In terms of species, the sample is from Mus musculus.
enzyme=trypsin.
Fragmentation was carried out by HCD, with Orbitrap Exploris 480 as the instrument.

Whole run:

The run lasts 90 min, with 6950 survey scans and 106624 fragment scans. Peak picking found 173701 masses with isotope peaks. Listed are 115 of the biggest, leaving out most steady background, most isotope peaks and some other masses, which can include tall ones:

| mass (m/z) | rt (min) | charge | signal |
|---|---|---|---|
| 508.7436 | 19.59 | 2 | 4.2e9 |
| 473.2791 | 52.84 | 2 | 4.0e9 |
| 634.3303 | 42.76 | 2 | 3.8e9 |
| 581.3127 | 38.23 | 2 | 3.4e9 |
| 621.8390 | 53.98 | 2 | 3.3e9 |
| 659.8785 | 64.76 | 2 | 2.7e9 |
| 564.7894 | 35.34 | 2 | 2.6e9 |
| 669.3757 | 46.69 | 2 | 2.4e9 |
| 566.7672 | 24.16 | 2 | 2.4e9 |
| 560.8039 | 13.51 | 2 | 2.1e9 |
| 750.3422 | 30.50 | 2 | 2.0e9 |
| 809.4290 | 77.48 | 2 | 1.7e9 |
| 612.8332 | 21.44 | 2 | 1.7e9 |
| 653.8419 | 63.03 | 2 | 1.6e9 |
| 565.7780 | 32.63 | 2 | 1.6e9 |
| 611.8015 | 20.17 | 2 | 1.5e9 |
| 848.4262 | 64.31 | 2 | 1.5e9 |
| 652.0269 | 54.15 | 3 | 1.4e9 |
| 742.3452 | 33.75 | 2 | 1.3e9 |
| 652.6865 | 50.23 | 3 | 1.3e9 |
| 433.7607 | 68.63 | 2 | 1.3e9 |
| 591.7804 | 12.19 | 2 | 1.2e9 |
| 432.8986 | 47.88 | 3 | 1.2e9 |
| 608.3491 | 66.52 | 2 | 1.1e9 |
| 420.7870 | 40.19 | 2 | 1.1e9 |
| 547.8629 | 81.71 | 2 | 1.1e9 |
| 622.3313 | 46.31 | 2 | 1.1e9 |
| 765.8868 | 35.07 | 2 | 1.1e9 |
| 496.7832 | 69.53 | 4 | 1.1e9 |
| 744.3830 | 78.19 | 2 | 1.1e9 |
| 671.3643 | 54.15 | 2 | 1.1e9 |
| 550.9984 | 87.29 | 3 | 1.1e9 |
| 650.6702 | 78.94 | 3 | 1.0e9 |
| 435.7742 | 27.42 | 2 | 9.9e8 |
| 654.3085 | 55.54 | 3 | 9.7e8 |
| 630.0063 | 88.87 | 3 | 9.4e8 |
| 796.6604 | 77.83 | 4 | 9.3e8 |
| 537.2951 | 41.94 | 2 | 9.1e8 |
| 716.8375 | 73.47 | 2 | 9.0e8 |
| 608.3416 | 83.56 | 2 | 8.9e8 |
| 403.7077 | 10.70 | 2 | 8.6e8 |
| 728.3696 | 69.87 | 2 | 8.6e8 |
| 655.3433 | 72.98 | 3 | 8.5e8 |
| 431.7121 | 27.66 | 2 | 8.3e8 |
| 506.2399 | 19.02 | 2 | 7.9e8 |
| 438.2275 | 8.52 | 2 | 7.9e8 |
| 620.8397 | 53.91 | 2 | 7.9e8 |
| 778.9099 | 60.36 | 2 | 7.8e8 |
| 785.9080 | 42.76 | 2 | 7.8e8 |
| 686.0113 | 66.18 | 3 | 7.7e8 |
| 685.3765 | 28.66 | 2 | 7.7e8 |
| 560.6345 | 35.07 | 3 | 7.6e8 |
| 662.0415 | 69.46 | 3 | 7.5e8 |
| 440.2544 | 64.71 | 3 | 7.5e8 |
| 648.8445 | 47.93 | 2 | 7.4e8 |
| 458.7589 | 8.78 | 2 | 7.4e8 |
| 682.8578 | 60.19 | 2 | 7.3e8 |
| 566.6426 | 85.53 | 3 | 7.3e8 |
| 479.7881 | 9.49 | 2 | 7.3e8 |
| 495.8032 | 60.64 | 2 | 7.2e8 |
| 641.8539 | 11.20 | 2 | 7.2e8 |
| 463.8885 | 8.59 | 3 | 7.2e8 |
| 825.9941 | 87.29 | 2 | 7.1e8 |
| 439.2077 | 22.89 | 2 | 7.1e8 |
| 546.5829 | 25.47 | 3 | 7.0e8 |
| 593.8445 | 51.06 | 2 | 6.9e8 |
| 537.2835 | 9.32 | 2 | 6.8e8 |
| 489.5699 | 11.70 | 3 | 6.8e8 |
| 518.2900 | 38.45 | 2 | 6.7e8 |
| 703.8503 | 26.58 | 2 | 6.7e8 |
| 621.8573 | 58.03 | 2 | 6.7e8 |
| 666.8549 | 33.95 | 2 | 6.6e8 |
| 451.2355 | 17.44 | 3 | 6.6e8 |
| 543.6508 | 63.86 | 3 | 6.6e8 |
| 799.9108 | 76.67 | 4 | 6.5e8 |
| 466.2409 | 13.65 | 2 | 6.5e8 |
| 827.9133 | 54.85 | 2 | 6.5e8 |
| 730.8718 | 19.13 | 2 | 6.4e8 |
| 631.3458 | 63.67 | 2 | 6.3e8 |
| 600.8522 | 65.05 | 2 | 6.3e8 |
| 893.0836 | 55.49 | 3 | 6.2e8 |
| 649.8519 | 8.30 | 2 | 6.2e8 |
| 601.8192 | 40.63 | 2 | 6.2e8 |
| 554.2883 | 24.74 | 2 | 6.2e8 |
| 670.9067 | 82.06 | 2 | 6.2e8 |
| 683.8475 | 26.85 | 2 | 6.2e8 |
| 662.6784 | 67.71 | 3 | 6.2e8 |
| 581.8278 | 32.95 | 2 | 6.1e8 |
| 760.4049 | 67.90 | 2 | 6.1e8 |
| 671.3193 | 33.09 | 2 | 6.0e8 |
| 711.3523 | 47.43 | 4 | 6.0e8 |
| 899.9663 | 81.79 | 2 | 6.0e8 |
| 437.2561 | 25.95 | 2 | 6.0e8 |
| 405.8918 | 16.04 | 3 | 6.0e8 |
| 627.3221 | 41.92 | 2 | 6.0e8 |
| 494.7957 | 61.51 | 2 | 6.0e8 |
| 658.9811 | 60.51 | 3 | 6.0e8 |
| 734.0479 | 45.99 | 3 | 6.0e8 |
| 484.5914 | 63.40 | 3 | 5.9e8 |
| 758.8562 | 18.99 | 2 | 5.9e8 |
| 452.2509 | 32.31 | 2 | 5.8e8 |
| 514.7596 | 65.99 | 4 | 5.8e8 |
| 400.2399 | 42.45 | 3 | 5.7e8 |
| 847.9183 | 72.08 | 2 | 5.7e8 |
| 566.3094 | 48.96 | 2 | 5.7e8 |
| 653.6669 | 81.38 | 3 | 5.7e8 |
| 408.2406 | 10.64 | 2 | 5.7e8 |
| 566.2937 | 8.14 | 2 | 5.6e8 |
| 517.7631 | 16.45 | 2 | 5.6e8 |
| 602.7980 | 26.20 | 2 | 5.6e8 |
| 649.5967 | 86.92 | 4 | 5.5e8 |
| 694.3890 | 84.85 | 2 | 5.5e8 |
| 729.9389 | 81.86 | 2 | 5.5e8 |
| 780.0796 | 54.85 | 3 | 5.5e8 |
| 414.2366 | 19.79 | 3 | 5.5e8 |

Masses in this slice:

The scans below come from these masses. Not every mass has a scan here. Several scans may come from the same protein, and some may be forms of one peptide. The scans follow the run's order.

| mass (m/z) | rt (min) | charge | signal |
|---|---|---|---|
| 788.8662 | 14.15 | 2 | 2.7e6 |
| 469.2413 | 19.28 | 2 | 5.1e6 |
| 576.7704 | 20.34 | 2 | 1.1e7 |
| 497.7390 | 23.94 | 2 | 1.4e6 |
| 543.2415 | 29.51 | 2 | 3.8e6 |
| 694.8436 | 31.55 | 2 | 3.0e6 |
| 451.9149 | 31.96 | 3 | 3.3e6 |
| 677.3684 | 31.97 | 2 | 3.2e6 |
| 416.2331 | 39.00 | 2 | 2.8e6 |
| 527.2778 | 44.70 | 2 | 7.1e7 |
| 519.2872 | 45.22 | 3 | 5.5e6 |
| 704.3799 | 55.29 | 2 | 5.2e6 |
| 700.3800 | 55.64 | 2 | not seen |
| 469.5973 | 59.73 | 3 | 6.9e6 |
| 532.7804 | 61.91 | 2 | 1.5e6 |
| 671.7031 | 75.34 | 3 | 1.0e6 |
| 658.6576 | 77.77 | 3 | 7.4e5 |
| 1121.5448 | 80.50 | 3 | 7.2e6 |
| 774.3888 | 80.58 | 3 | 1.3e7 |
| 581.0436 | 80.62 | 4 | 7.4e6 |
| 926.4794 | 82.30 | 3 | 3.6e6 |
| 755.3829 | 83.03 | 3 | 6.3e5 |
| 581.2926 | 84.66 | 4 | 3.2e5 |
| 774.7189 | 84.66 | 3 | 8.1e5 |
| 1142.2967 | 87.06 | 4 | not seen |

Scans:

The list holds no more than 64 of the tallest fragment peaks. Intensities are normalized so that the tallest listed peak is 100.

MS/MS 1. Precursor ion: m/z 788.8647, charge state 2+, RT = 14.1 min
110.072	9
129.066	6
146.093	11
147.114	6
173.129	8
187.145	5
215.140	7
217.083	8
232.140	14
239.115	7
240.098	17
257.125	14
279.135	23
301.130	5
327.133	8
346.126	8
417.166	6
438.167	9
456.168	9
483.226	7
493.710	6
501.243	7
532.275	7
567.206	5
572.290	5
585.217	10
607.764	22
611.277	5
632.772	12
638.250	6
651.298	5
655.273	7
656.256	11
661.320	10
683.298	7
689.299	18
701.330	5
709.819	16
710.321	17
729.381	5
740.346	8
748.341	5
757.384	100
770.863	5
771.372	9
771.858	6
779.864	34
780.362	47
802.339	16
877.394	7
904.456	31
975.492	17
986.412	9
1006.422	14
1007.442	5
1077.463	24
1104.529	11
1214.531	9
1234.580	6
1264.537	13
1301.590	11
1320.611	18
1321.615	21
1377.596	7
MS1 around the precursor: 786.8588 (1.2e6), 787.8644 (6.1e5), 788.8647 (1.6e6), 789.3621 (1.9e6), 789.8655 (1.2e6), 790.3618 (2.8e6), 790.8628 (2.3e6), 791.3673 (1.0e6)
Marked peaks: y1 147.11, internal SE 217.08, b2-H2O 239.12, b2-NH3 240.10, b2 257.13, b3-NH3 327.13, internal SEE 346.13, internal SEEA 417.17, b4-NH3 456.17, y4 532.28, b5-NH3 585.22, internal PQEQQ 611.28, b6-H2O 655.27, b6-NH3 656.26, y6 757.38, precursor-H2O++ 779.86, precursor-NH3++ 780.36, b7-H2O 802.34, y7 904.46, y8 975.49, y9 1104.53, y11 1320.61, y11 isotope 1321.62
Peptide call: QQSEEAFPQEQQK, probability 99%
From: D-glucuronyl C5-epimerase (Glce, Q9EPS3)

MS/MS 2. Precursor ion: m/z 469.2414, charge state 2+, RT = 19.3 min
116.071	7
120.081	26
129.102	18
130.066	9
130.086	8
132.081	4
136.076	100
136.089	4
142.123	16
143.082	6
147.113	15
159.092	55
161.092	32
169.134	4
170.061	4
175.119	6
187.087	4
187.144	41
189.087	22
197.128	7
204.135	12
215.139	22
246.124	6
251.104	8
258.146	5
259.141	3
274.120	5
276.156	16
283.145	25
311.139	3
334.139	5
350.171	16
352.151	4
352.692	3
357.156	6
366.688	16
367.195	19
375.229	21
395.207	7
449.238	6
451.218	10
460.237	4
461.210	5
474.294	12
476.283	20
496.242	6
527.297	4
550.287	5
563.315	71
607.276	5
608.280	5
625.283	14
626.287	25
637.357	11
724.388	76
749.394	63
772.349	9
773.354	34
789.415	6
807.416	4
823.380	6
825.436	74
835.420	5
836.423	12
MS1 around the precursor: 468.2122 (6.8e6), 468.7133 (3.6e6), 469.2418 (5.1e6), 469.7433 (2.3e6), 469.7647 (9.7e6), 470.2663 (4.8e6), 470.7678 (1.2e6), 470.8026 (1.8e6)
Marked peaks: W immonium 159.09, a2 161.09, y1 175.12, b2 189.09, y2-NH3 259.14, b3-H2O 357.16, y6-NH3++ 366.69, precursor-H2O++ 460.24, y4 476.28, y5 563.32, y6 749.39, y7 836.42
Peptide call: TSWSTVTR, probability 99%
From: D-glucuronyl C5-epimerase (Glce, Q9EPS3)
Apparently also in the isolation window: ITSYVVEK, 2+, precursor 469.76. Ions: y1 147.11, b2 215.14, y2 276.16, y4 474.29, y5 637.36, y6 724.39, y7 825.44

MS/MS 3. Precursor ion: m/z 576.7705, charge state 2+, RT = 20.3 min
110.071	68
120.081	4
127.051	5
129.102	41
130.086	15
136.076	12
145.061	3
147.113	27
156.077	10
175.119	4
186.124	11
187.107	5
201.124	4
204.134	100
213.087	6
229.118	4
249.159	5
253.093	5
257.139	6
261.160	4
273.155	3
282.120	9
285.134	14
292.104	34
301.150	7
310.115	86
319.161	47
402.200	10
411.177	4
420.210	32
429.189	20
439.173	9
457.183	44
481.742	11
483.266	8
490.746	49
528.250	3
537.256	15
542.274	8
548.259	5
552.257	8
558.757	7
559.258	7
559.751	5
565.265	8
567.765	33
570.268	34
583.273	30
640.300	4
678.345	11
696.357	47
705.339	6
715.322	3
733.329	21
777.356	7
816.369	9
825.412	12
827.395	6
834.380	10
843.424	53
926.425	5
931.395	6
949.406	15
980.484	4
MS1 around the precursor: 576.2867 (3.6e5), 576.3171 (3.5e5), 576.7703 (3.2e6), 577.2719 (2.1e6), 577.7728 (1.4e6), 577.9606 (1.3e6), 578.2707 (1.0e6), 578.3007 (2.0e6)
Marked peaks: H immonium 110.07, F immonium 120.08, y1-H2O 129.10, y1-NH3 130.09, Y immonium 136.08, a2 145.06, y1 147.11, y2-H2O 186.12, y2-NH3 187.11, y2 204.13, internal DH 253.09, internal HF-CO 257.14, internal FL 261.16, a3 282.12, internal HF 285.13, b3-H2O 292.10, y3-H2O 301.15, b3 310.12, y3 319.16, y4-H2O 402.20, y4 420.21, a4 429.19, b4-H2O 439.17, b4 457.18, y8-H2O++ 481.74, y8++ 490.75, a5 542.27, y9++ 548.26, b5-H2O 552.26, y5-H2O 565.27, precursor-H2O++ 567.77, b5 570.27, y5 583.27, y6-H2O 678.35, y6 696.36, a6 705.34, b6-H2O 715.32, b6 733.33, b7-H2O 816.37, y7-H2O 825.41, b7 834.38, y7 843.42, b8-H2O 931.40, b8 949.41, y8 980.48
Peptide call: GDHFLYTN[Deamidated]GK, probability 99%
From: WD repeat-containing protein 1 (Wdr1, O88342)

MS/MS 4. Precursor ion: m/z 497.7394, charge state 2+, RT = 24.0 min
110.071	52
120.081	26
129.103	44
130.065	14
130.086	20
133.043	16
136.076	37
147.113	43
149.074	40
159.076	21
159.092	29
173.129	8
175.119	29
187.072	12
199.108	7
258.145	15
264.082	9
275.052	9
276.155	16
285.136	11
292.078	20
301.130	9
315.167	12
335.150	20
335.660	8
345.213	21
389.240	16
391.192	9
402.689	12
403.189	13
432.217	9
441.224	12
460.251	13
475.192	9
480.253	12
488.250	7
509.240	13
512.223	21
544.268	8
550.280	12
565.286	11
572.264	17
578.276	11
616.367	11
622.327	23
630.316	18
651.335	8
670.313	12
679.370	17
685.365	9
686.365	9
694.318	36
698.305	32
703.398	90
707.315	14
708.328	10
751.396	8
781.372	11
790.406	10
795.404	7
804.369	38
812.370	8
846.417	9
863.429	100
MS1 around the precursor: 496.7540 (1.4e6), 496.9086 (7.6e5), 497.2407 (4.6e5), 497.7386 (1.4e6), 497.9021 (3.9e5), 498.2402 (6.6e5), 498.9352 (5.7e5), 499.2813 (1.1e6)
Marked peaks: y1-H2O 129.10, y1-NH3 130.09, C(cam) immonium 133.04, y1 147.11, y2-H2O 258.15, a2 264.08, y2 276.16, b2 292.08, internal SNL 315.17, y3 389.24, y7++ 432.22, y5 616.37, y6 703.40, y7 863.43
Peptide call: MC[Carbamidomethyl]SNLLEK, probability 99%
From: Mediator of RNA polymerase II transcription subunit 8 (Med8, Q9D7W5)
Apparently also in the isolation window: HFVGMLPEKDC[Carbamidomethyl]R, 3+, precursor 496.91. Ions: y1 175.12, b2 285.14, y2 335.15, b4 441.22, b5 572.26, y5 707.32, y6 804.37

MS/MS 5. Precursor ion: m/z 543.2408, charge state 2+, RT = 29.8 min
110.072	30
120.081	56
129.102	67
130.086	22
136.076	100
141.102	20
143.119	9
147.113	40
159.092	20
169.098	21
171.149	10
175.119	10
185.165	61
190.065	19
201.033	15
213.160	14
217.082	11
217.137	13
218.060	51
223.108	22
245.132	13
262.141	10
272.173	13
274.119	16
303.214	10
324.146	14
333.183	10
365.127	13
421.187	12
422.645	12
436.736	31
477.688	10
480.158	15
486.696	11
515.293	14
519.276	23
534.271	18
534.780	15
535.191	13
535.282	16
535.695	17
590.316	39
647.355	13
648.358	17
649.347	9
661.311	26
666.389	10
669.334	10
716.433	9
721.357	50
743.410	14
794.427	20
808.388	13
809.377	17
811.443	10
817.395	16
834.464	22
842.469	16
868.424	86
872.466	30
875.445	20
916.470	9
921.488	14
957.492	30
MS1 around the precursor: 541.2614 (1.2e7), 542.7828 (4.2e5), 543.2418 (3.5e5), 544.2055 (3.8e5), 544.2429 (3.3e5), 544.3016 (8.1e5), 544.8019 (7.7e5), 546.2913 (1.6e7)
Marked peaks: F immonium 120.08, y1-H2O 129.10, y1-NH3 130.09, y1 147.11, a2 190.07, b2 218.06, y2 262.14, b3 365.13, y5 519.28, y6 590.32, y7 721.36, y8 868.42
Peptide call: GC[Carbamidomethyl]FMASVADK, probability 99%
From: D-glucuronyl C5-epimerase (Glce, Q9EPS3)

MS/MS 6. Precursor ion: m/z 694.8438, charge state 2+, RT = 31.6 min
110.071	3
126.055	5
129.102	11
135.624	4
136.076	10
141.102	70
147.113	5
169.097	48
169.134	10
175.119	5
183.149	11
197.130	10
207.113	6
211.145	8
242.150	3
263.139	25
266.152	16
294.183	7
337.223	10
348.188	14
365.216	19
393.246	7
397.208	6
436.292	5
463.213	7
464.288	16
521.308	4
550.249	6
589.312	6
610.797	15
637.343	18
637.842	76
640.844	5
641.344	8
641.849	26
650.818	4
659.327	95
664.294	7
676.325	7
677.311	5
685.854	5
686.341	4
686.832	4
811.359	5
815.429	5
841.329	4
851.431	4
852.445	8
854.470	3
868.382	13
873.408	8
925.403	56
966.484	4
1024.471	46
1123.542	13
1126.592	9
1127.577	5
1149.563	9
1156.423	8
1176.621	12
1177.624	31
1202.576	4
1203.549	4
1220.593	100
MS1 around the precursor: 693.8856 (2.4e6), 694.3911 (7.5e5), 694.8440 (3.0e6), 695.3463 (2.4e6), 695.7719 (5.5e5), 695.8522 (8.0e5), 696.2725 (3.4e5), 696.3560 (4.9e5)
Marked peaks: y1-H2O 129.10, a2 141.10, y1 147.11, b2 169.10, internal PV-CO 169.13, internal PV 197.13, b3 266.15, internal PPV 294.18, a4 337.22, y4 348.19, b4 365.22, a5 436.29, y5 463.21, b5 464.29, b6 521.31, y6 550.25, y13++ 610.80, y14-NH3++ 650.82, y14++ 659.33, y7 664.29, y8 811.36, y9 868.38, y10 925.40, y11 1024.47, y12 1123.54, y13-H2O 1202.58, y13 1220.59
Peptide call: APPVVGGFNSN[Deamidated]GGSK, probability 99%
From: D-glucuronyl C5-epimerase (Glce, Q9EPS3)

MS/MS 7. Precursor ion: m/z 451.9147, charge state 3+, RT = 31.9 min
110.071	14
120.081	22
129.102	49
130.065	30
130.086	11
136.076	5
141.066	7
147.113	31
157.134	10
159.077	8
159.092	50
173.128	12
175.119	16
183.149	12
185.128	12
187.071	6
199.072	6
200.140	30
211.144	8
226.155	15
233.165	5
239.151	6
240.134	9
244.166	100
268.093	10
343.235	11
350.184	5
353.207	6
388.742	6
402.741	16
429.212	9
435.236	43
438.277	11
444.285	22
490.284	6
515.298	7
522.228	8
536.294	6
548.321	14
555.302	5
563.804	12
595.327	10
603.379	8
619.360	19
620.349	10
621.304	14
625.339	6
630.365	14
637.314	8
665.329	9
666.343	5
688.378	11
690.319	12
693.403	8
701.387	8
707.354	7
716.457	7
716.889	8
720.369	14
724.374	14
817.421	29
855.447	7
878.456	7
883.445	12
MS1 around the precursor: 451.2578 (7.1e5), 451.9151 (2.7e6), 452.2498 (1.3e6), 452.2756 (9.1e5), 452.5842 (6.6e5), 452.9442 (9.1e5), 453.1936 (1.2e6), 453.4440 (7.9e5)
Marked peaks: y1-H2O 129.10, y1-NH3 130.09, y1 147.11, W immonium 159.09, a2 200.14, y2-H2O 226.16, y2 244.17, y3 343.24, y4 444.29, y9++ 563.80, b5 595.33, y10++ 620.35, y5 630.37, b6-NH3 707.35, b6 724.37
Peptide call: NIRPNEWTVPK, probability 99%
From: D-glucuronyl C5-epimerase (Glce, Q9EPS3)

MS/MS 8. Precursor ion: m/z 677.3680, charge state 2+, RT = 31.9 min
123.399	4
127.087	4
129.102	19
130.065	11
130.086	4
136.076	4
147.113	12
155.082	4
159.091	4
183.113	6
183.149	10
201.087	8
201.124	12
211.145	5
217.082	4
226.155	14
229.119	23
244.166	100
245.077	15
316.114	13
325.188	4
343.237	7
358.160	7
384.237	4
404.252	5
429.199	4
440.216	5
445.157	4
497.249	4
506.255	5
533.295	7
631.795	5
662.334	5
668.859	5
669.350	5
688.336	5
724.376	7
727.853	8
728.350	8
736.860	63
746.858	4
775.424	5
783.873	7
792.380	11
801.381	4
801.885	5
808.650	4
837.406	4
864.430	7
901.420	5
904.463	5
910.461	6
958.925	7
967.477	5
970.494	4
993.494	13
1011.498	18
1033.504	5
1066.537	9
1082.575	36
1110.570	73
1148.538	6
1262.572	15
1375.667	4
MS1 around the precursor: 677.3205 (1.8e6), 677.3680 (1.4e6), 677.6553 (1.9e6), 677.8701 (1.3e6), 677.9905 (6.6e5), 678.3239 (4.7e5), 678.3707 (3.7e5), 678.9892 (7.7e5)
The same neutral mass as scan 7, in a different charge state and at about the same time. The peaks in common include scan 7's b6, y1, y2 and y3.
Marked peaks: y1-H2O 129.10, y1-NH3 130.09, y1 147.11, W immonium 159.09, y2-H2O 226.16, y2 244.17, y3 343.24, b3 384.24, b8-H2O++ 497.25, b8++ 506.26, precursor-NH3++ 668.86, b6 724.38, b7 910.46, y8 970.49, b8-H2O 993.49, b8 1011.50, a9 1082.58, b9 1110.57
Peptide call: NIRPNEWTVPK, probability 99%
From: D-glucuronyl C5-epimerase (Glce, Q9EPS3)
Apparently also in the isolation window: IDEAEPLNDEELEEKEK, 3+, precursor 677.32. Ions: b2 229.12, b3 358.16, y3 404.25, b4 429.20, y4 533.30, y5 662.33, y6 775.42, y7 904.46, y8 1033.50, y9 1148.54, y10 1262.57, y11 1375.67

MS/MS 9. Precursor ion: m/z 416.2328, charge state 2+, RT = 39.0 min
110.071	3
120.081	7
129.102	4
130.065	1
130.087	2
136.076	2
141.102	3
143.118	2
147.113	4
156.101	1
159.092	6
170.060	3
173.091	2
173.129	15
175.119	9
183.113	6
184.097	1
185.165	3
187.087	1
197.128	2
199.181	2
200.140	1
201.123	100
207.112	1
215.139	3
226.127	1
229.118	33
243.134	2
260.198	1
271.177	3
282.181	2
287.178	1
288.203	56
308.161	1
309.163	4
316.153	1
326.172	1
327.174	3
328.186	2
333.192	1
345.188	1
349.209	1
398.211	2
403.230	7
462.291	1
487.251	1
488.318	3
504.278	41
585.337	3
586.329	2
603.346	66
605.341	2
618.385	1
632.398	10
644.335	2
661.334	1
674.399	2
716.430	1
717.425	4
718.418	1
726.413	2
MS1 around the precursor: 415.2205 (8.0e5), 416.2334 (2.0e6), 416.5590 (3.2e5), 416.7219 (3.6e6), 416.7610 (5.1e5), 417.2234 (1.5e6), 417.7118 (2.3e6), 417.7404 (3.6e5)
Marked peaks: y1 175.12, a2 201.12, b2 229.12, y2-NH3 271.18, y2 288.20, internal VTD 316.15, b3 328.19, y3 403.23, y4-NH3 487.25, y4 504.28, y5-H2O 585.34, y5 603.35, y6 716.43
Peptide call: DLVTDLR, probability 99%
From: D-glucuronyl C5-epimerase (Glce, Q9EPS3)

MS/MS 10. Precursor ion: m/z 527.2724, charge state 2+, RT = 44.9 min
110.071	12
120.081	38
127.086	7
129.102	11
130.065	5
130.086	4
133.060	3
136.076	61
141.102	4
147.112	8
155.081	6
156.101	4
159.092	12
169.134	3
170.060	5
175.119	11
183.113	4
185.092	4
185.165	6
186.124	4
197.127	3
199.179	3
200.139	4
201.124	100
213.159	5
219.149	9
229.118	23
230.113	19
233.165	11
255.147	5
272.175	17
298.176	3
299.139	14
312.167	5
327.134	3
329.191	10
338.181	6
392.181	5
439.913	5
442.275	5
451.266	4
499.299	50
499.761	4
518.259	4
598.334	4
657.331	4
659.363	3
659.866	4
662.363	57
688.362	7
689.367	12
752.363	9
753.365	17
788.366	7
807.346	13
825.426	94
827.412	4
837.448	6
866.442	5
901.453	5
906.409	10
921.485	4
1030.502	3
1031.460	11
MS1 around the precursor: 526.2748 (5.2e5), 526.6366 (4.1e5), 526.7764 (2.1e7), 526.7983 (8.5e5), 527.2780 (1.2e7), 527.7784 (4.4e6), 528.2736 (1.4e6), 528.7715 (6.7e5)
Marked peaks: internal GP-CO 127.09, Y immonium 136.08, internal GP 155.08, y1 175.12, a2 201.12, b2 229.12, y2-NH3 255.15, y2 272.18, internal YY-CO 299.14, y3-NH3 312.17, internal YY 327.13, y3 329.19, b3 392.18, y4 442.28, y5 499.30, y6 662.36, y7 825.43, y8-NH3 921.49
Peptide call: DIYYGIGPR, probability 99%
From: D-glucuronyl C5-epimerase (Glce, Q9EPS3)

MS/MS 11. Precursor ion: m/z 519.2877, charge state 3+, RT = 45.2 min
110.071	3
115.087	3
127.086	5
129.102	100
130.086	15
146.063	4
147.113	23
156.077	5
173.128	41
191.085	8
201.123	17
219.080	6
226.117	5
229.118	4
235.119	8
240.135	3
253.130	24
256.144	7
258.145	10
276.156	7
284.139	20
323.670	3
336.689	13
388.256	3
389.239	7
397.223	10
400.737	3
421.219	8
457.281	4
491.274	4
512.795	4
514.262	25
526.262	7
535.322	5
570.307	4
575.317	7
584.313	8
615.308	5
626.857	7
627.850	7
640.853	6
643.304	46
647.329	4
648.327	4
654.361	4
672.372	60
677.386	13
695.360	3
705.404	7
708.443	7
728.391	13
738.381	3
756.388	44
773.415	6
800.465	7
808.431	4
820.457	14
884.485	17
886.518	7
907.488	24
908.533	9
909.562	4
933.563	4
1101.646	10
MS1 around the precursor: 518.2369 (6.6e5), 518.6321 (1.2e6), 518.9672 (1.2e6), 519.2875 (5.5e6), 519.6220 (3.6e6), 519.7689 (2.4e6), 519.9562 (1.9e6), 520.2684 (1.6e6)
Marked peaks: y1-H2O 129.10, y1-NH3 130.09, y1 147.11, internal LD-CO 201.12, internal LD 229.12, internal PW-CO 256.14, y2-H2O 258.15, y2 276.16, internal PW 284.14, y5++ 336.69, y3 389.24, internal PWI 397.22, y6++ 400.74, y7++ 457.28, b8++ 491.27, y8-H2O++ 512.80, b4 514.26, y9-H2O++ 570.31, y4 575.32, b9++ 584.31, a5 615.31, y10-H2O++ 626.86, b10++ 640.85, b5 643.30, y5-H2O 654.36, y5 672.37, a6 728.39, b6-H2O 738.38, b6 756.39, y6 800.47, b7 884.49
Peptide call: RELDELKPWIEK, probability 99%
From: U4/U6 small nuclear ribonucleoprotein Prp3 (Prpf3, Q922U1)
Apparently also in the isolation window: MSDGLFLQK, 2+, precursor 519.77. Ions: b2 219.08, y3 388.26, y4 535.32, y7 820.46, y8 907.49

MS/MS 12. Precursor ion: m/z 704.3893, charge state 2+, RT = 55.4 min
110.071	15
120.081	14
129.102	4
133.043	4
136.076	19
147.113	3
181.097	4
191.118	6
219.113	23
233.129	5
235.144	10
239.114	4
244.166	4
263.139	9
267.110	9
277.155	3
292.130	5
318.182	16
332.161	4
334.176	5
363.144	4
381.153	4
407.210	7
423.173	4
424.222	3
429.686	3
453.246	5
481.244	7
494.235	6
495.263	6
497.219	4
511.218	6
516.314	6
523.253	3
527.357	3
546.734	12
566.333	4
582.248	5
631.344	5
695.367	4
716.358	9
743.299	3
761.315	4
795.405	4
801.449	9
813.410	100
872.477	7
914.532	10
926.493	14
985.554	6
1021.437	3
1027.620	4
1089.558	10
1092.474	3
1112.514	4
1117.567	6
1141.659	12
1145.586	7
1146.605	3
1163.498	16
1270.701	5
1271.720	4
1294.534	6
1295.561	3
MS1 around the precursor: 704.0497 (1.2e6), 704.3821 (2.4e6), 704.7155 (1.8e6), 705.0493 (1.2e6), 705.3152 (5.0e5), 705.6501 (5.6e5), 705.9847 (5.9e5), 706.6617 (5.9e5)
Marked peaks: H immonium 110.07, a2 239.11, b2 267.11, b3-H2O 363.14, b3 381.15, b4 494.24, y4 516.31, y5 631.34, y7 801.45, y8 914.53, y9 1027.62, y10 1141.66, y11 1270.70
Peptide call: HENIIGIN[Deamidated]DIIR, probability 90%
From: Mitogen-activated protein kinase 1 (Mapk1, P63085)

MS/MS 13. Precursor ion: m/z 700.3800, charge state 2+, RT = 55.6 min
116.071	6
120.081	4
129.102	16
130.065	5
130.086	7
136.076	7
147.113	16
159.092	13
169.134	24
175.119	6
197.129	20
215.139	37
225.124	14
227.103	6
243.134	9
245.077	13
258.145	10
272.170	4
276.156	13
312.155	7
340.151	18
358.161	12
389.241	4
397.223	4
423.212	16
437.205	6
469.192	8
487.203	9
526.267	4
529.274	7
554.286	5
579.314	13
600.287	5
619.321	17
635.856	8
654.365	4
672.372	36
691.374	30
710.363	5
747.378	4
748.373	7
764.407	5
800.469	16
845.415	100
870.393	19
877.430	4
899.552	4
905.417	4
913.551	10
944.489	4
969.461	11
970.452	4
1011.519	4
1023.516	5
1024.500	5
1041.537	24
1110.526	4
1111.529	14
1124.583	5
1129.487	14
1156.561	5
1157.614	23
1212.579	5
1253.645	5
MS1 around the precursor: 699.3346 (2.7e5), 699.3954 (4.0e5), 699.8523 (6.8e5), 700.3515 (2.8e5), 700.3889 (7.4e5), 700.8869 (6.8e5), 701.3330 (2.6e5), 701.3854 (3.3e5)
Against scan 11, this peptide measures about 156.10 Da lighter. The peaks in common include scan 11's y1, y2, y3, y5 and y6. Moved by the same mass: scan 11's b4 to 358.16 (b3 here), b5 to 487.20 (b4 here), b6 to 600.29 (b5 here).
Marked peaks: y1-H2O 129.10, y1-NH3 130.09, y1 147.11, W immonium 159.09, a2 215.14, b2-H2O 225.12, b2 243.13, internal DE 245.08, y2-H2O 258.15, y2 276.16, b3-H2O 340.15, b3 358.16, y3 389.24, internal PWI 397.22, b4-H2O 469.19, b4 487.20, internal PWIE 526.27, b9-NH3++ 554.29, y9++ 579.31, b5 600.29, y10++ 635.86, y5-H2O 654.37, y5 672.37, precursor-H2O++ 691.37, y6 800.47, y7 913.55, b8 1011.52, y9 1157.61, b10 1253.65
Peptide call: ELDELKPWIEK, probability 99%
From: U4/U6 small nuclear ribonucleoprotein Prp3 (Prpf3, Q922U1)

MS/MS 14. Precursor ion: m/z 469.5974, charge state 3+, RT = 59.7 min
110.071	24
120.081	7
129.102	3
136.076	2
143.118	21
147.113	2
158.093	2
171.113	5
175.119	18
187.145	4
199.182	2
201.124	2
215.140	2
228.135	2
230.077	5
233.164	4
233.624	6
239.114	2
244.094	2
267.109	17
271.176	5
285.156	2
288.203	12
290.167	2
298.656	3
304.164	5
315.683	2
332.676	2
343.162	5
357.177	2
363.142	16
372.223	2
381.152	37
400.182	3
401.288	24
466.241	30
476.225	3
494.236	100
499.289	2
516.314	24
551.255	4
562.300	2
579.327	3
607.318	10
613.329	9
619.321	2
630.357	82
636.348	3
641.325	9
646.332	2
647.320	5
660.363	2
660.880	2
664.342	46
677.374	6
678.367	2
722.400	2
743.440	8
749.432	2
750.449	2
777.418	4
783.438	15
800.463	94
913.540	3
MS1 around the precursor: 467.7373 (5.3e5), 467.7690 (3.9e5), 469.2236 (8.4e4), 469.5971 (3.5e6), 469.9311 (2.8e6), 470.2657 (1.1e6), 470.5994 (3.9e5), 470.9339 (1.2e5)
Against scan 12, the neutral mass is about 0.99 Da lighter. Shared peaks include scan 12's b2, b3, b4 and y4. Moved by the same mass: scan 12's y5 to 630.36, y7 to 800.46, y8 to 913.54.
Marked peaks: H immonium 110.07, internal IG-CO 143.12, y1-NH3 158.09, internal IG 171.11, y1 175.12, internal NI 228.14, internal ND 230.08, a2 239.11, internal EN 244.09, b2 267.11, y2-NH3 271.18, internal GIN 285.16, y2 288.20, b5++ 304.16, y5++ 315.68, b6++ 332.68, internal IND 343.16, internal ENI 357.18, b3-H2O 363.14, y6++ 372.22, b3 381.15, internal GIND 400.18, y3 401.29, a4 466.24, b4-H2O 476.23, b4 494.24, y4-NH3 499.29, y4 516.31, a5 579.33, b5 607.32, y5-NH3 613.33, y5 630.36, a6 636.35, b6-H2O 646.33, b6-NH3 647.32, b6 664.34, y6 743.44, y7-NH3 783.44, y7 800.46, y8 913.54
Peptide call: HENIIGINDIIR, probability 99%
From: Mitogen-activated protein kinase 1 (Mapk1, P63085)

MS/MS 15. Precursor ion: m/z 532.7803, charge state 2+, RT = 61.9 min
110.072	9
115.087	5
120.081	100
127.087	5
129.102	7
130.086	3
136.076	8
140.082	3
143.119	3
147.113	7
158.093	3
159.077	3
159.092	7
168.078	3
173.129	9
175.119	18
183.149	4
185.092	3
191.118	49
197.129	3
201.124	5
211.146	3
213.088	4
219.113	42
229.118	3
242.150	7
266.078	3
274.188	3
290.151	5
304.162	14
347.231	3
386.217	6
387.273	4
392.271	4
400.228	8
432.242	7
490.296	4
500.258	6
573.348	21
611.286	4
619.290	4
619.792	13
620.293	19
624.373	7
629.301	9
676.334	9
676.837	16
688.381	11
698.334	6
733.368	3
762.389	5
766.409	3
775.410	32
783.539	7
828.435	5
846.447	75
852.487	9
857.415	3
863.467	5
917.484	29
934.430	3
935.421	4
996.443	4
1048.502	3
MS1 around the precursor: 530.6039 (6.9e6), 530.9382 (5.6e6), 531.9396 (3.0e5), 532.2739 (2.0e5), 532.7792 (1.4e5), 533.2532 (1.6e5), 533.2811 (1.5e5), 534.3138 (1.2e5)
Marked peaks: F immonium 120.08, y1-NH3 158.09, internal AS 159.08, W immonium 159.09, y1 175.12, a2 191.12, b2 219.11, y2 274.19, b3 290.15, y3 387.27, y4 573.35, y5 688.38, y6 775.41, y7-H2O 828.44, y7 846.45, y8 917.48
Peptide call: FAASDWLVR, probability 99%
From: D-glucuronyl C5-epimerase (Glce, Q9EPS3)

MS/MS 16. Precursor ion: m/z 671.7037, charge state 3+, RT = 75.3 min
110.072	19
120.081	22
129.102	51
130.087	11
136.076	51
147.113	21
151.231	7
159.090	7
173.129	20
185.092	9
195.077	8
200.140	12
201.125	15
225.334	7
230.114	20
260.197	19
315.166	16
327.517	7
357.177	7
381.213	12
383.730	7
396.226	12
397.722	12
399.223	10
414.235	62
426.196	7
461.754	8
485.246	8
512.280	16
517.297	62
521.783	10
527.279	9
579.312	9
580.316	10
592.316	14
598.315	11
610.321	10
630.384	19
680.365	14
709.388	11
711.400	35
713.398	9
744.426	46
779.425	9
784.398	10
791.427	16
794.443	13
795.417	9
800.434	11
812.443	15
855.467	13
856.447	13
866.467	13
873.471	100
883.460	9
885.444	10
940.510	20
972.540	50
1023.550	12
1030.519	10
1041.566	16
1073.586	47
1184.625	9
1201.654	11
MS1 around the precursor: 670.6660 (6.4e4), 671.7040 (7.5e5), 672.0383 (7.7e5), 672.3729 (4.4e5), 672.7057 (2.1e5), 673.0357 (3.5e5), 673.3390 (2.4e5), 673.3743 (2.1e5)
Marked peaks: y1-H2O 129.10, y1-NH3 130.09, y1 147.11, internal SL-CO 173.13, internal PS 185.09, internal SL 201.13, internal TQ 230.11, y2 260.20, b3 315.17, internal ENI 357.18, b4-H2O 396.23, b8-H2O++ 397.72, internal PSLT 399.22, b4 414.24, b9-H2O++ 461.75, b10-H2O++ 512.28, y5 517.30, b6-H2O 580.32, y11-H2O++ 592.32, b6 598.32, y6 630.38, b7 711.40, y7 744.43, y15-H2O++ 791.43, b8-H2O 794.44, b8-NH3 795.42, y15++ 800.43, b8 812.44, y8-H2O 855.47, y8-NH3 856.45, y8 873.47, b9 940.51, y9 972.54, b10-H2O 1023.55, b10 1041.57, y10 1073.59, y11-NH3 1184.63, y11 1201.65
Peptide call: ADKVPSLTQTVENIGAELK, probability 99%
From: Proton-coupled zinc antiporter SLC30A9, mitochondrial (Slc30a9, Q5IRJ6)

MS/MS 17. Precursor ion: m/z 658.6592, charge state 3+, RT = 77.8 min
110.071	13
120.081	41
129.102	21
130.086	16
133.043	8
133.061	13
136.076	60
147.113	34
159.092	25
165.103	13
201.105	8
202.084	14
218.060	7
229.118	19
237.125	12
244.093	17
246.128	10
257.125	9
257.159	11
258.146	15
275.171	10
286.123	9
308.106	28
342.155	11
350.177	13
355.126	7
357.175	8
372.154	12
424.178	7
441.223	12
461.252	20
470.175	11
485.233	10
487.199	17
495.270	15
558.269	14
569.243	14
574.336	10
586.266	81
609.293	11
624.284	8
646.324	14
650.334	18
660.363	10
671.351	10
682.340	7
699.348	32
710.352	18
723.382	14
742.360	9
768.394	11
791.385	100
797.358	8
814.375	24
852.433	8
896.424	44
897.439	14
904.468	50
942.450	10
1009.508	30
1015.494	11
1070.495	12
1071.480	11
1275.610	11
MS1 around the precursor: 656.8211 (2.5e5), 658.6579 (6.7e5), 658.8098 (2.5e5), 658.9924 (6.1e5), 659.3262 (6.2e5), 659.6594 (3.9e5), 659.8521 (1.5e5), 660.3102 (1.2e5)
Marked peaks: y1-H2O 129.10, y1-NH3 130.09, C(cam) immonium 133.04, y1 147.11, W immonium 159.09, a2 201.11, internal SN 202.08, internal GC[Carbamidomethyl] 218.06, internal LD 229.12, internal DQ 244.09, internal QQ 257.13, y2-H2O 257.16, y2-NH3 258.15, y2 275.17, b3 286.12, internal LDQ 357.18, internal DQQ 372.15, y3 461.25, b5-NH3 470.18, internal LDQQ 485.23, b5 487.20, a6 558.27, b6-NH3 569.24, y4 574.34, b6 586.27, a7 671.35, b7 699.35, y6 791.39, b8-NH3 797.36, b8 814.38, y7 904.47, y8-NH3 1015.49, b10 1070.50, y10 1275.61
Peptide call: PMGSNVLDQQLGC[Carbamidomethyl]LWQK, probability 99%
From: WD repeat-containing protein 1 (Wdr1, O88342)

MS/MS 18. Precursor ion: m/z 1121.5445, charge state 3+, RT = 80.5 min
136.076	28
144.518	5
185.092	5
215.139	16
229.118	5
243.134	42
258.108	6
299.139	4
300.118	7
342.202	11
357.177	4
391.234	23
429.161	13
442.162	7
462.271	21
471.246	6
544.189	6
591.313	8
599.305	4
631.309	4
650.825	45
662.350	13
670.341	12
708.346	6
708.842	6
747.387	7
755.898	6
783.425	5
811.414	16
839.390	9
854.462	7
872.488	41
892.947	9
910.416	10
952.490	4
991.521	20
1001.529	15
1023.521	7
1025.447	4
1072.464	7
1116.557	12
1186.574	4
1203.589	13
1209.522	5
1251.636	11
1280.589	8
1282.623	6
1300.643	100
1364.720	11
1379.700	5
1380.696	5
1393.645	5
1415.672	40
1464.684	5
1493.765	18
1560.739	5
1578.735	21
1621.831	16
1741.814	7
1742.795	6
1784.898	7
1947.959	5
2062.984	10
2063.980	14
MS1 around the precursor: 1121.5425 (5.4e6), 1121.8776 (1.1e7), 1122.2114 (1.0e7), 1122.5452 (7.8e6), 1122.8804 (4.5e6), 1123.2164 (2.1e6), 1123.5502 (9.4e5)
Marked peaks: Y immonium 136.08, internal PS 185.09, a2 215.14, internal EV 229.12, b2 243.13, internal EQ 258.11, internal DPS 300.12, b3 342.20, internal VEQ 357.18, y3 391.23, internal PSDE 429.16, internal YYD 442.16, y4 462.27, b4 471.25, y5 591.31, b5 599.31, internal PYLEQ 631.31, y12++ 650.83, y6 662.35, b6 670.34, b13++ 747.39, b7 783.43, b14++ 811.41, b8 854.46, y8 872.49, b15++ 892.95, b9 991.52, y9 1001.53, y10 1116.56, y11 1203.59, b11 1251.64, y12-H2O 1282.62, y12 1300.64, b12 1364.72, y13 1415.67, b13 1493.77, y27++ 1560.74, y14 1578.74, b14 1621.83, b15 1784.90, b16 1947.96, b17 2062.98, b17 isotope 2063.98
Peptide call: IEVEQALAHPYLEQYYDPSDEPIAEAPFK, probability 99%
From: Mitogen-activated protein kinase 1 (Mapk1, P63085)

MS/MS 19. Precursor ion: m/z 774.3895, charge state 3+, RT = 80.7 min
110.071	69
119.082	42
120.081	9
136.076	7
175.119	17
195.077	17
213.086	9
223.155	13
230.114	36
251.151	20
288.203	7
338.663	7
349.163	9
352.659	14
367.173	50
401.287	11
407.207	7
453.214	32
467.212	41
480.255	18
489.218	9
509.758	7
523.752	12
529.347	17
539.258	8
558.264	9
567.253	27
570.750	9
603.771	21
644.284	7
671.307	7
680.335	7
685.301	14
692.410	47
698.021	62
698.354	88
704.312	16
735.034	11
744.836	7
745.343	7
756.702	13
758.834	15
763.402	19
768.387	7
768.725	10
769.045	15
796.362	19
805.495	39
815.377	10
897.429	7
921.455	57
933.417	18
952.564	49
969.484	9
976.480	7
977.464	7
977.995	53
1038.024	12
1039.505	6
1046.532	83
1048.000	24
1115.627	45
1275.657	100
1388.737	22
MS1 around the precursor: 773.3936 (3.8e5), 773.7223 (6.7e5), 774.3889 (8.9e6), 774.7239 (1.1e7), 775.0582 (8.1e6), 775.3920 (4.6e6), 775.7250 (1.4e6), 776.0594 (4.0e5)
Marked peaks: H immonium 110.07, F immonium 120.08, Y immonium 136.08, y1 175.12, b2-NH3 213.09, internal HL-CO 223.16, b2 230.11, internal HL 251.15, y2 288.20, b3-H2O 349.16, b3 367.17, y3 401.29, b8++ 467.21, b4 480.26, b9++ 523.75, y4 529.35, b10++ 603.77, b11++ 685.30, y5 692.41, y16+++ 698.02, y16+++ isotope 698.35, b12++ 758.83, y11++ 763.40, precursor-H2O+++ 768.39, precursor-H2O+++ isotope 768.73, b7 796.36, y6 805.50, b13++ 815.38, y14++ 921.46, b8 933.42, y7 952.56, y15-NH3++ 969.48, y15++ 978.00, y16++ 1046.53, y8 1115.63, y9 1275.66, y10 1388.74
Peptide call: TQHLSNDHIC[Carbamidomethyl]YFLYQILR, probability 99%
From: Mitogen-activated protein kinase 1 (Mapk1, P63085)

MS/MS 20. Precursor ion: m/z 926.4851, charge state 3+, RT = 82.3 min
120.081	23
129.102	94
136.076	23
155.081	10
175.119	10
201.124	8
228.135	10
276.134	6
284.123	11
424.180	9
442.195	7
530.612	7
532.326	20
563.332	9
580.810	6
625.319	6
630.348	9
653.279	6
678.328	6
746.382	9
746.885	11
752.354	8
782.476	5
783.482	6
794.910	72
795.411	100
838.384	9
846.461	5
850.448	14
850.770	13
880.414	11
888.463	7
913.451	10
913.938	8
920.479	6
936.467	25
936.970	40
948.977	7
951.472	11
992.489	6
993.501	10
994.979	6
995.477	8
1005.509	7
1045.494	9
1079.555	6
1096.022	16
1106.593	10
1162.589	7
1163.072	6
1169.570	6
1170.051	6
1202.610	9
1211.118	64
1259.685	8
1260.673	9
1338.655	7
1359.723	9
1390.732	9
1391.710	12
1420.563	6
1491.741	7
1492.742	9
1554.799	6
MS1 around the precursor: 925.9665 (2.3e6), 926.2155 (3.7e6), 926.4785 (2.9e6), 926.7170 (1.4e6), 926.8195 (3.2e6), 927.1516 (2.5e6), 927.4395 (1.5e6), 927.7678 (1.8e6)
Marked peaks: F immonium 120.08, y1 175.12, a2 201.12, y5 563.33, y7 838.38, y22+++ 850.45, precursor-H2O+++ 920.48, y16++ 948.98, y8 951.47, y17++ 1005.51, y9 1079.56, y20++ 1162.59, y21-NH3++ 1202.61, y21++ 1211.12
Peptide call: DLKPSNLLLNTTC[Carbamidomethyl]DLKIC[Carbamidomethyl]DFGLAR, probability 45%; else DLKPSNLLINTTC[Carbamidomethyl]DLKIC[Carbamidomethyl]DFGLAR, probability 45%
Leucine and isoleucine cannot be told apart here.
From: Mitogen-activated protein kinase 1 (Mapk1, P63085) (or a close relative)

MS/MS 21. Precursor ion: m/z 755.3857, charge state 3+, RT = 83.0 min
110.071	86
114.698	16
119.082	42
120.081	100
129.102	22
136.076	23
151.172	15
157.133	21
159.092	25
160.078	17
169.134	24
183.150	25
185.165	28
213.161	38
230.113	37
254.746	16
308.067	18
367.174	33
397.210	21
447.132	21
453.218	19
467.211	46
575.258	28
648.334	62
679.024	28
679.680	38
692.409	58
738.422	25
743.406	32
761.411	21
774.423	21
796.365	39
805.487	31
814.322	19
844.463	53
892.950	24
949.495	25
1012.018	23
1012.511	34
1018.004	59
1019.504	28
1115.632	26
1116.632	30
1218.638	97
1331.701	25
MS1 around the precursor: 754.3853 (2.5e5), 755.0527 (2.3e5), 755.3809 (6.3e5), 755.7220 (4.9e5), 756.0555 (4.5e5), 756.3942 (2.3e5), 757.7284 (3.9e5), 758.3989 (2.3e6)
Relative to scan 19, the neutral mass is about 57.01 Da lighter. Recurring here: that scan's b2, b3, b7, b8++, y5, y6 and y8. Moved by the same mass, divided by the ion's charge: that scan's b10++ to 575.26, y9 to 1218.64, y10 to 1331.70, y14++ to 892.95, y15++ to 949.50.
Marked peaks: H immonium 110.07, F immonium 120.08, Y immonium 136.08, b2 230.11, b3 367.17, b8++ 467.21, b10++ 575.26, y5 692.41, b7 796.37, y6 805.49, y14++ 892.95, y15++ 949.50, y16++ 1018.00, y8 1115.63, y8 isotope 1116.63, y9 1218.64, y10 1331.70
Peptide call: TQHLSNDHICYFLYQILR, probability 99%
From: Mitogen-activated protein kinase 1 (Mapk1, P63085)

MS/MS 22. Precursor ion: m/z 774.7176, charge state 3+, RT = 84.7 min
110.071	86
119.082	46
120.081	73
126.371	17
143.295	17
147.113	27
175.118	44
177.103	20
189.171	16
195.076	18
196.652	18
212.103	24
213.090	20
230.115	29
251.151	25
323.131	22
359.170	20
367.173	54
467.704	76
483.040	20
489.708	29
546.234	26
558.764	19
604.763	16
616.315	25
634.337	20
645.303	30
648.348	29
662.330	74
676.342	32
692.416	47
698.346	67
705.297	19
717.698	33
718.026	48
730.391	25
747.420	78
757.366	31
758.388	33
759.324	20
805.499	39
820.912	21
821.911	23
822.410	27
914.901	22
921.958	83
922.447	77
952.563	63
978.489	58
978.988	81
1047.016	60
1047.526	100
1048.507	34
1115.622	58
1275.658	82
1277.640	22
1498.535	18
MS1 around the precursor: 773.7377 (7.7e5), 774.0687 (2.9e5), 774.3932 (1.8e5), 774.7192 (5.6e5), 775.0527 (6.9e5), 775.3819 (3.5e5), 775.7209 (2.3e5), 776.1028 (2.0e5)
Relative to scan 19, the neutral mass is about 0.98 Da heavier. The peaks in common include that scan's b2, b3, y1, y5, y6, y7, y8 and y9. Shifted by that mass, divided by the ion's charge: scan 19's b8++ to 467.70, b12++ to 759.32, y14++ to 921.96, y15++ to 978.49, y16++ to 1047.02.
Marked peaks: H immonium 110.07, F immonium 120.08, y1 175.12, b2-H2O 212.10, b2-NH3 213.09, b2 230.12, internal HL 251.15, b3 367.17, b8++ 467.70, y5 692.42, y16+++ 698.35, b12++ 759.32, y6 805.50, y12++ 820.91, y14++ 921.96, y7 952.56, y15++ 978.49, y15++ isotope 978.99, y16++ 1047.02, y16++ isotope 1047.53, y8 1115.62, y9 1275.66
Peptide call: TQHLSN[Deamidated]DHIC[Carbamidomethyl]YFLYQILR, probability 95%
From: Mitogen-activated protein kinase 1 (Mapk1, P63085)

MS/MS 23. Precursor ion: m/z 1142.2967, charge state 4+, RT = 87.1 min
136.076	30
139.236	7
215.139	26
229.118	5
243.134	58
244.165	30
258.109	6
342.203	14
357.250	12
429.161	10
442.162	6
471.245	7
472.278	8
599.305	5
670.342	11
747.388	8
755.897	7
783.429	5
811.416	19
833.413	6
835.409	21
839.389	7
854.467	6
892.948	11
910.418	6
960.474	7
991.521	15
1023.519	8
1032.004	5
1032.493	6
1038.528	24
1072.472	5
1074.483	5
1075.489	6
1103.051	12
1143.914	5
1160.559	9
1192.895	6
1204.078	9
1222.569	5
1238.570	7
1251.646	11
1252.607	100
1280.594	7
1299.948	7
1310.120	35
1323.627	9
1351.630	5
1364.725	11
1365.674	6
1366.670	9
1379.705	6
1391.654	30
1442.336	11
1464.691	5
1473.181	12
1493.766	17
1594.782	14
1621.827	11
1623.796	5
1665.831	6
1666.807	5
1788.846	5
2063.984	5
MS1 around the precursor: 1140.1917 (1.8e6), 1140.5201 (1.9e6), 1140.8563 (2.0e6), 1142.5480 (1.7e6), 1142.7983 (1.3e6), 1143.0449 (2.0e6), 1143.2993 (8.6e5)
Relative to scan 18, this peptide measures about 1203.55 Da heavier. Shared peaks include scan 18's b9, b11, b12, b13, b13++, b14, b14++ and b15++. Moved by the same mass, divided by the ion's charge: that scan's y3 to 1594.78 (y13 here), y4 to 1665.83 (y14 here), y12++ to 1252.61 (y22++ here).
Marked peaks: Y immonium 136.08, a2 215.14, internal EV 229.12, b2 243.13, y2 244.17, internal EQ 258.11, b3 342.20, y3 357.25, internal PSDE 429.16, internal YYD 442.16, b4 471.25, y4 472.28, b5 599.31, b6 670.34, b13++ 747.39, b7 783.43, b14++ 811.42, y14++ 833.41, y22+++ 835.41, b8 854.47, b15++ 892.95, y8 960.47, b9 991.52, b17++ 1032.00, y18++ 1038.53, y9 1075.49, y19++ 1103.05, y20++ 1160.56, y21++ 1204.08, y10 1222.57, b11 1251.65, y22++ 1252.61, y23++ 1310.12, b12 1364.73, y24++ 1391.65, y25++ 1473.18, b13 1493.77, y13 1594.78, b14 1621.83, y14 1665.83
Peptide call: IEVEQALAHPYLEQYYDPSDEPIAEAPFKFDMELDDLPK, probability 99%
From: Mitogen-activated protein kinase 1 (Mapk1, P63085)

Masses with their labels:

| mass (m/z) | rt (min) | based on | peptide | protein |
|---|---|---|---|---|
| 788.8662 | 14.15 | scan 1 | QQSEEAFPQEQQK | Glce |
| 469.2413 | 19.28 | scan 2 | TSWSTVTR | Glce |
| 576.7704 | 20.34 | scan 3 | GDHFLYTN[Deamidated]GK | Wdr1 |
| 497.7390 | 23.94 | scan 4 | MC[Carbamidomethyl]SNLLEK | Med8 |
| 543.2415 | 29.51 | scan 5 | GC[Carbamidomethyl]FMASVADK | Glce |
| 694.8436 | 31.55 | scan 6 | APPVVGGFNSN[Deamidated]GGSK | Glce |
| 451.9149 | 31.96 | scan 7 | NIRPNEWTVPK | Glce |
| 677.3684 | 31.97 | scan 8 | NIRPNEWTVPK | Glce |
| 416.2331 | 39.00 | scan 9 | DLVTDLR | Glce |
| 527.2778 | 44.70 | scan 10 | DIYYGIGPR | Glce |
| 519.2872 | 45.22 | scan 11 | RELDELKPWIEK | Prpf3 |
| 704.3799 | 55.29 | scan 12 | HENIIGIN[Deamidated]DIIR | Mapk1 |
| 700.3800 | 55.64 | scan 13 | ELDELKPWIEK | Prpf3 |
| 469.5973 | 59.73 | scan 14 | HENIIGINDIIR | Mapk1 |
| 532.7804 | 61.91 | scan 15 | FAASDWLVR | Glce |
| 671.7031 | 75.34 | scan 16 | ADKVPSLTQTVENIGAELK | Slc30a9 |
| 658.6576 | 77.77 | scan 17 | PMGSNVLDQQLGC[Carbamidomethyl]LWQK | Wdr1 |
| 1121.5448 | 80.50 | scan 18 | IEVEQALAHPYLEQYYDPSDEPIAEAPFK | Mapk1 |
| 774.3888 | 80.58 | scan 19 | TQHLSNDHIC[Carbamidomethyl]YFLYQILR | Mapk1 |
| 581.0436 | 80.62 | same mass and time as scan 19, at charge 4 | TQHLSNDHIC[Carbamidomethyl]YFLYQILR | Mapk1 |
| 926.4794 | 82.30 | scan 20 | DLKPSNLLLNTTC[Carbamidomethyl]DLKIC[Carbamidomethyl]DFGLAR (I or L uncertain) | Mapk1 (or a close relative) |
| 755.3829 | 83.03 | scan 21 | TQHLSNDHICYFLYQILR | Mapk1 |
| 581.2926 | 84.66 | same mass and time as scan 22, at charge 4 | TQHLSN[Deamidated]DHIC[Carbamidomethyl]YFLYQILR | Mapk1 |
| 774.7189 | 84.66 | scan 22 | TQHLSN[Deamidated]DHIC[Carbamidomethyl]YFLYQILR | Mapk1 |
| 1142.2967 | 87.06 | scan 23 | IEVEQALAHPYLEQYYDPSDEPIAEAPFKFDMELDDLPK | Mapk1 |

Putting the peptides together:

- Scans 1, 2, 5, 6, 7, 8, 9, 10 and 15: 8 peptides of D-glucuronyl C5-epimerase (Glce, Q9EPS3). These scans cover residues 71-98, 245-265, 337-360 and 407-415 of its 618 residues.
- Scans 3 and 17: 2 peptides of WD repeat-containing protein 1 (Wdr1, O88342). These scans cover residues 29-38 and 273-289 of its 606 residues.
- Scans 11 and 13: 2 peptides of U4/U6 small nuclear ribonucleoprotein Prp3 (Prpf3, Q922U1). These scans cover residues 6-17 of its 683 residues.
- Scans 12, 14, 18, 19, 20, 21, 22 and 23: 5 peptides of Mitogen-activated protein kinase 1 (Mapk1, P63085). These scans cover residues 78-89, 116-133, 147-170 and 300-338 of its 358 residues. 1 of the peptides could also come from a close relative.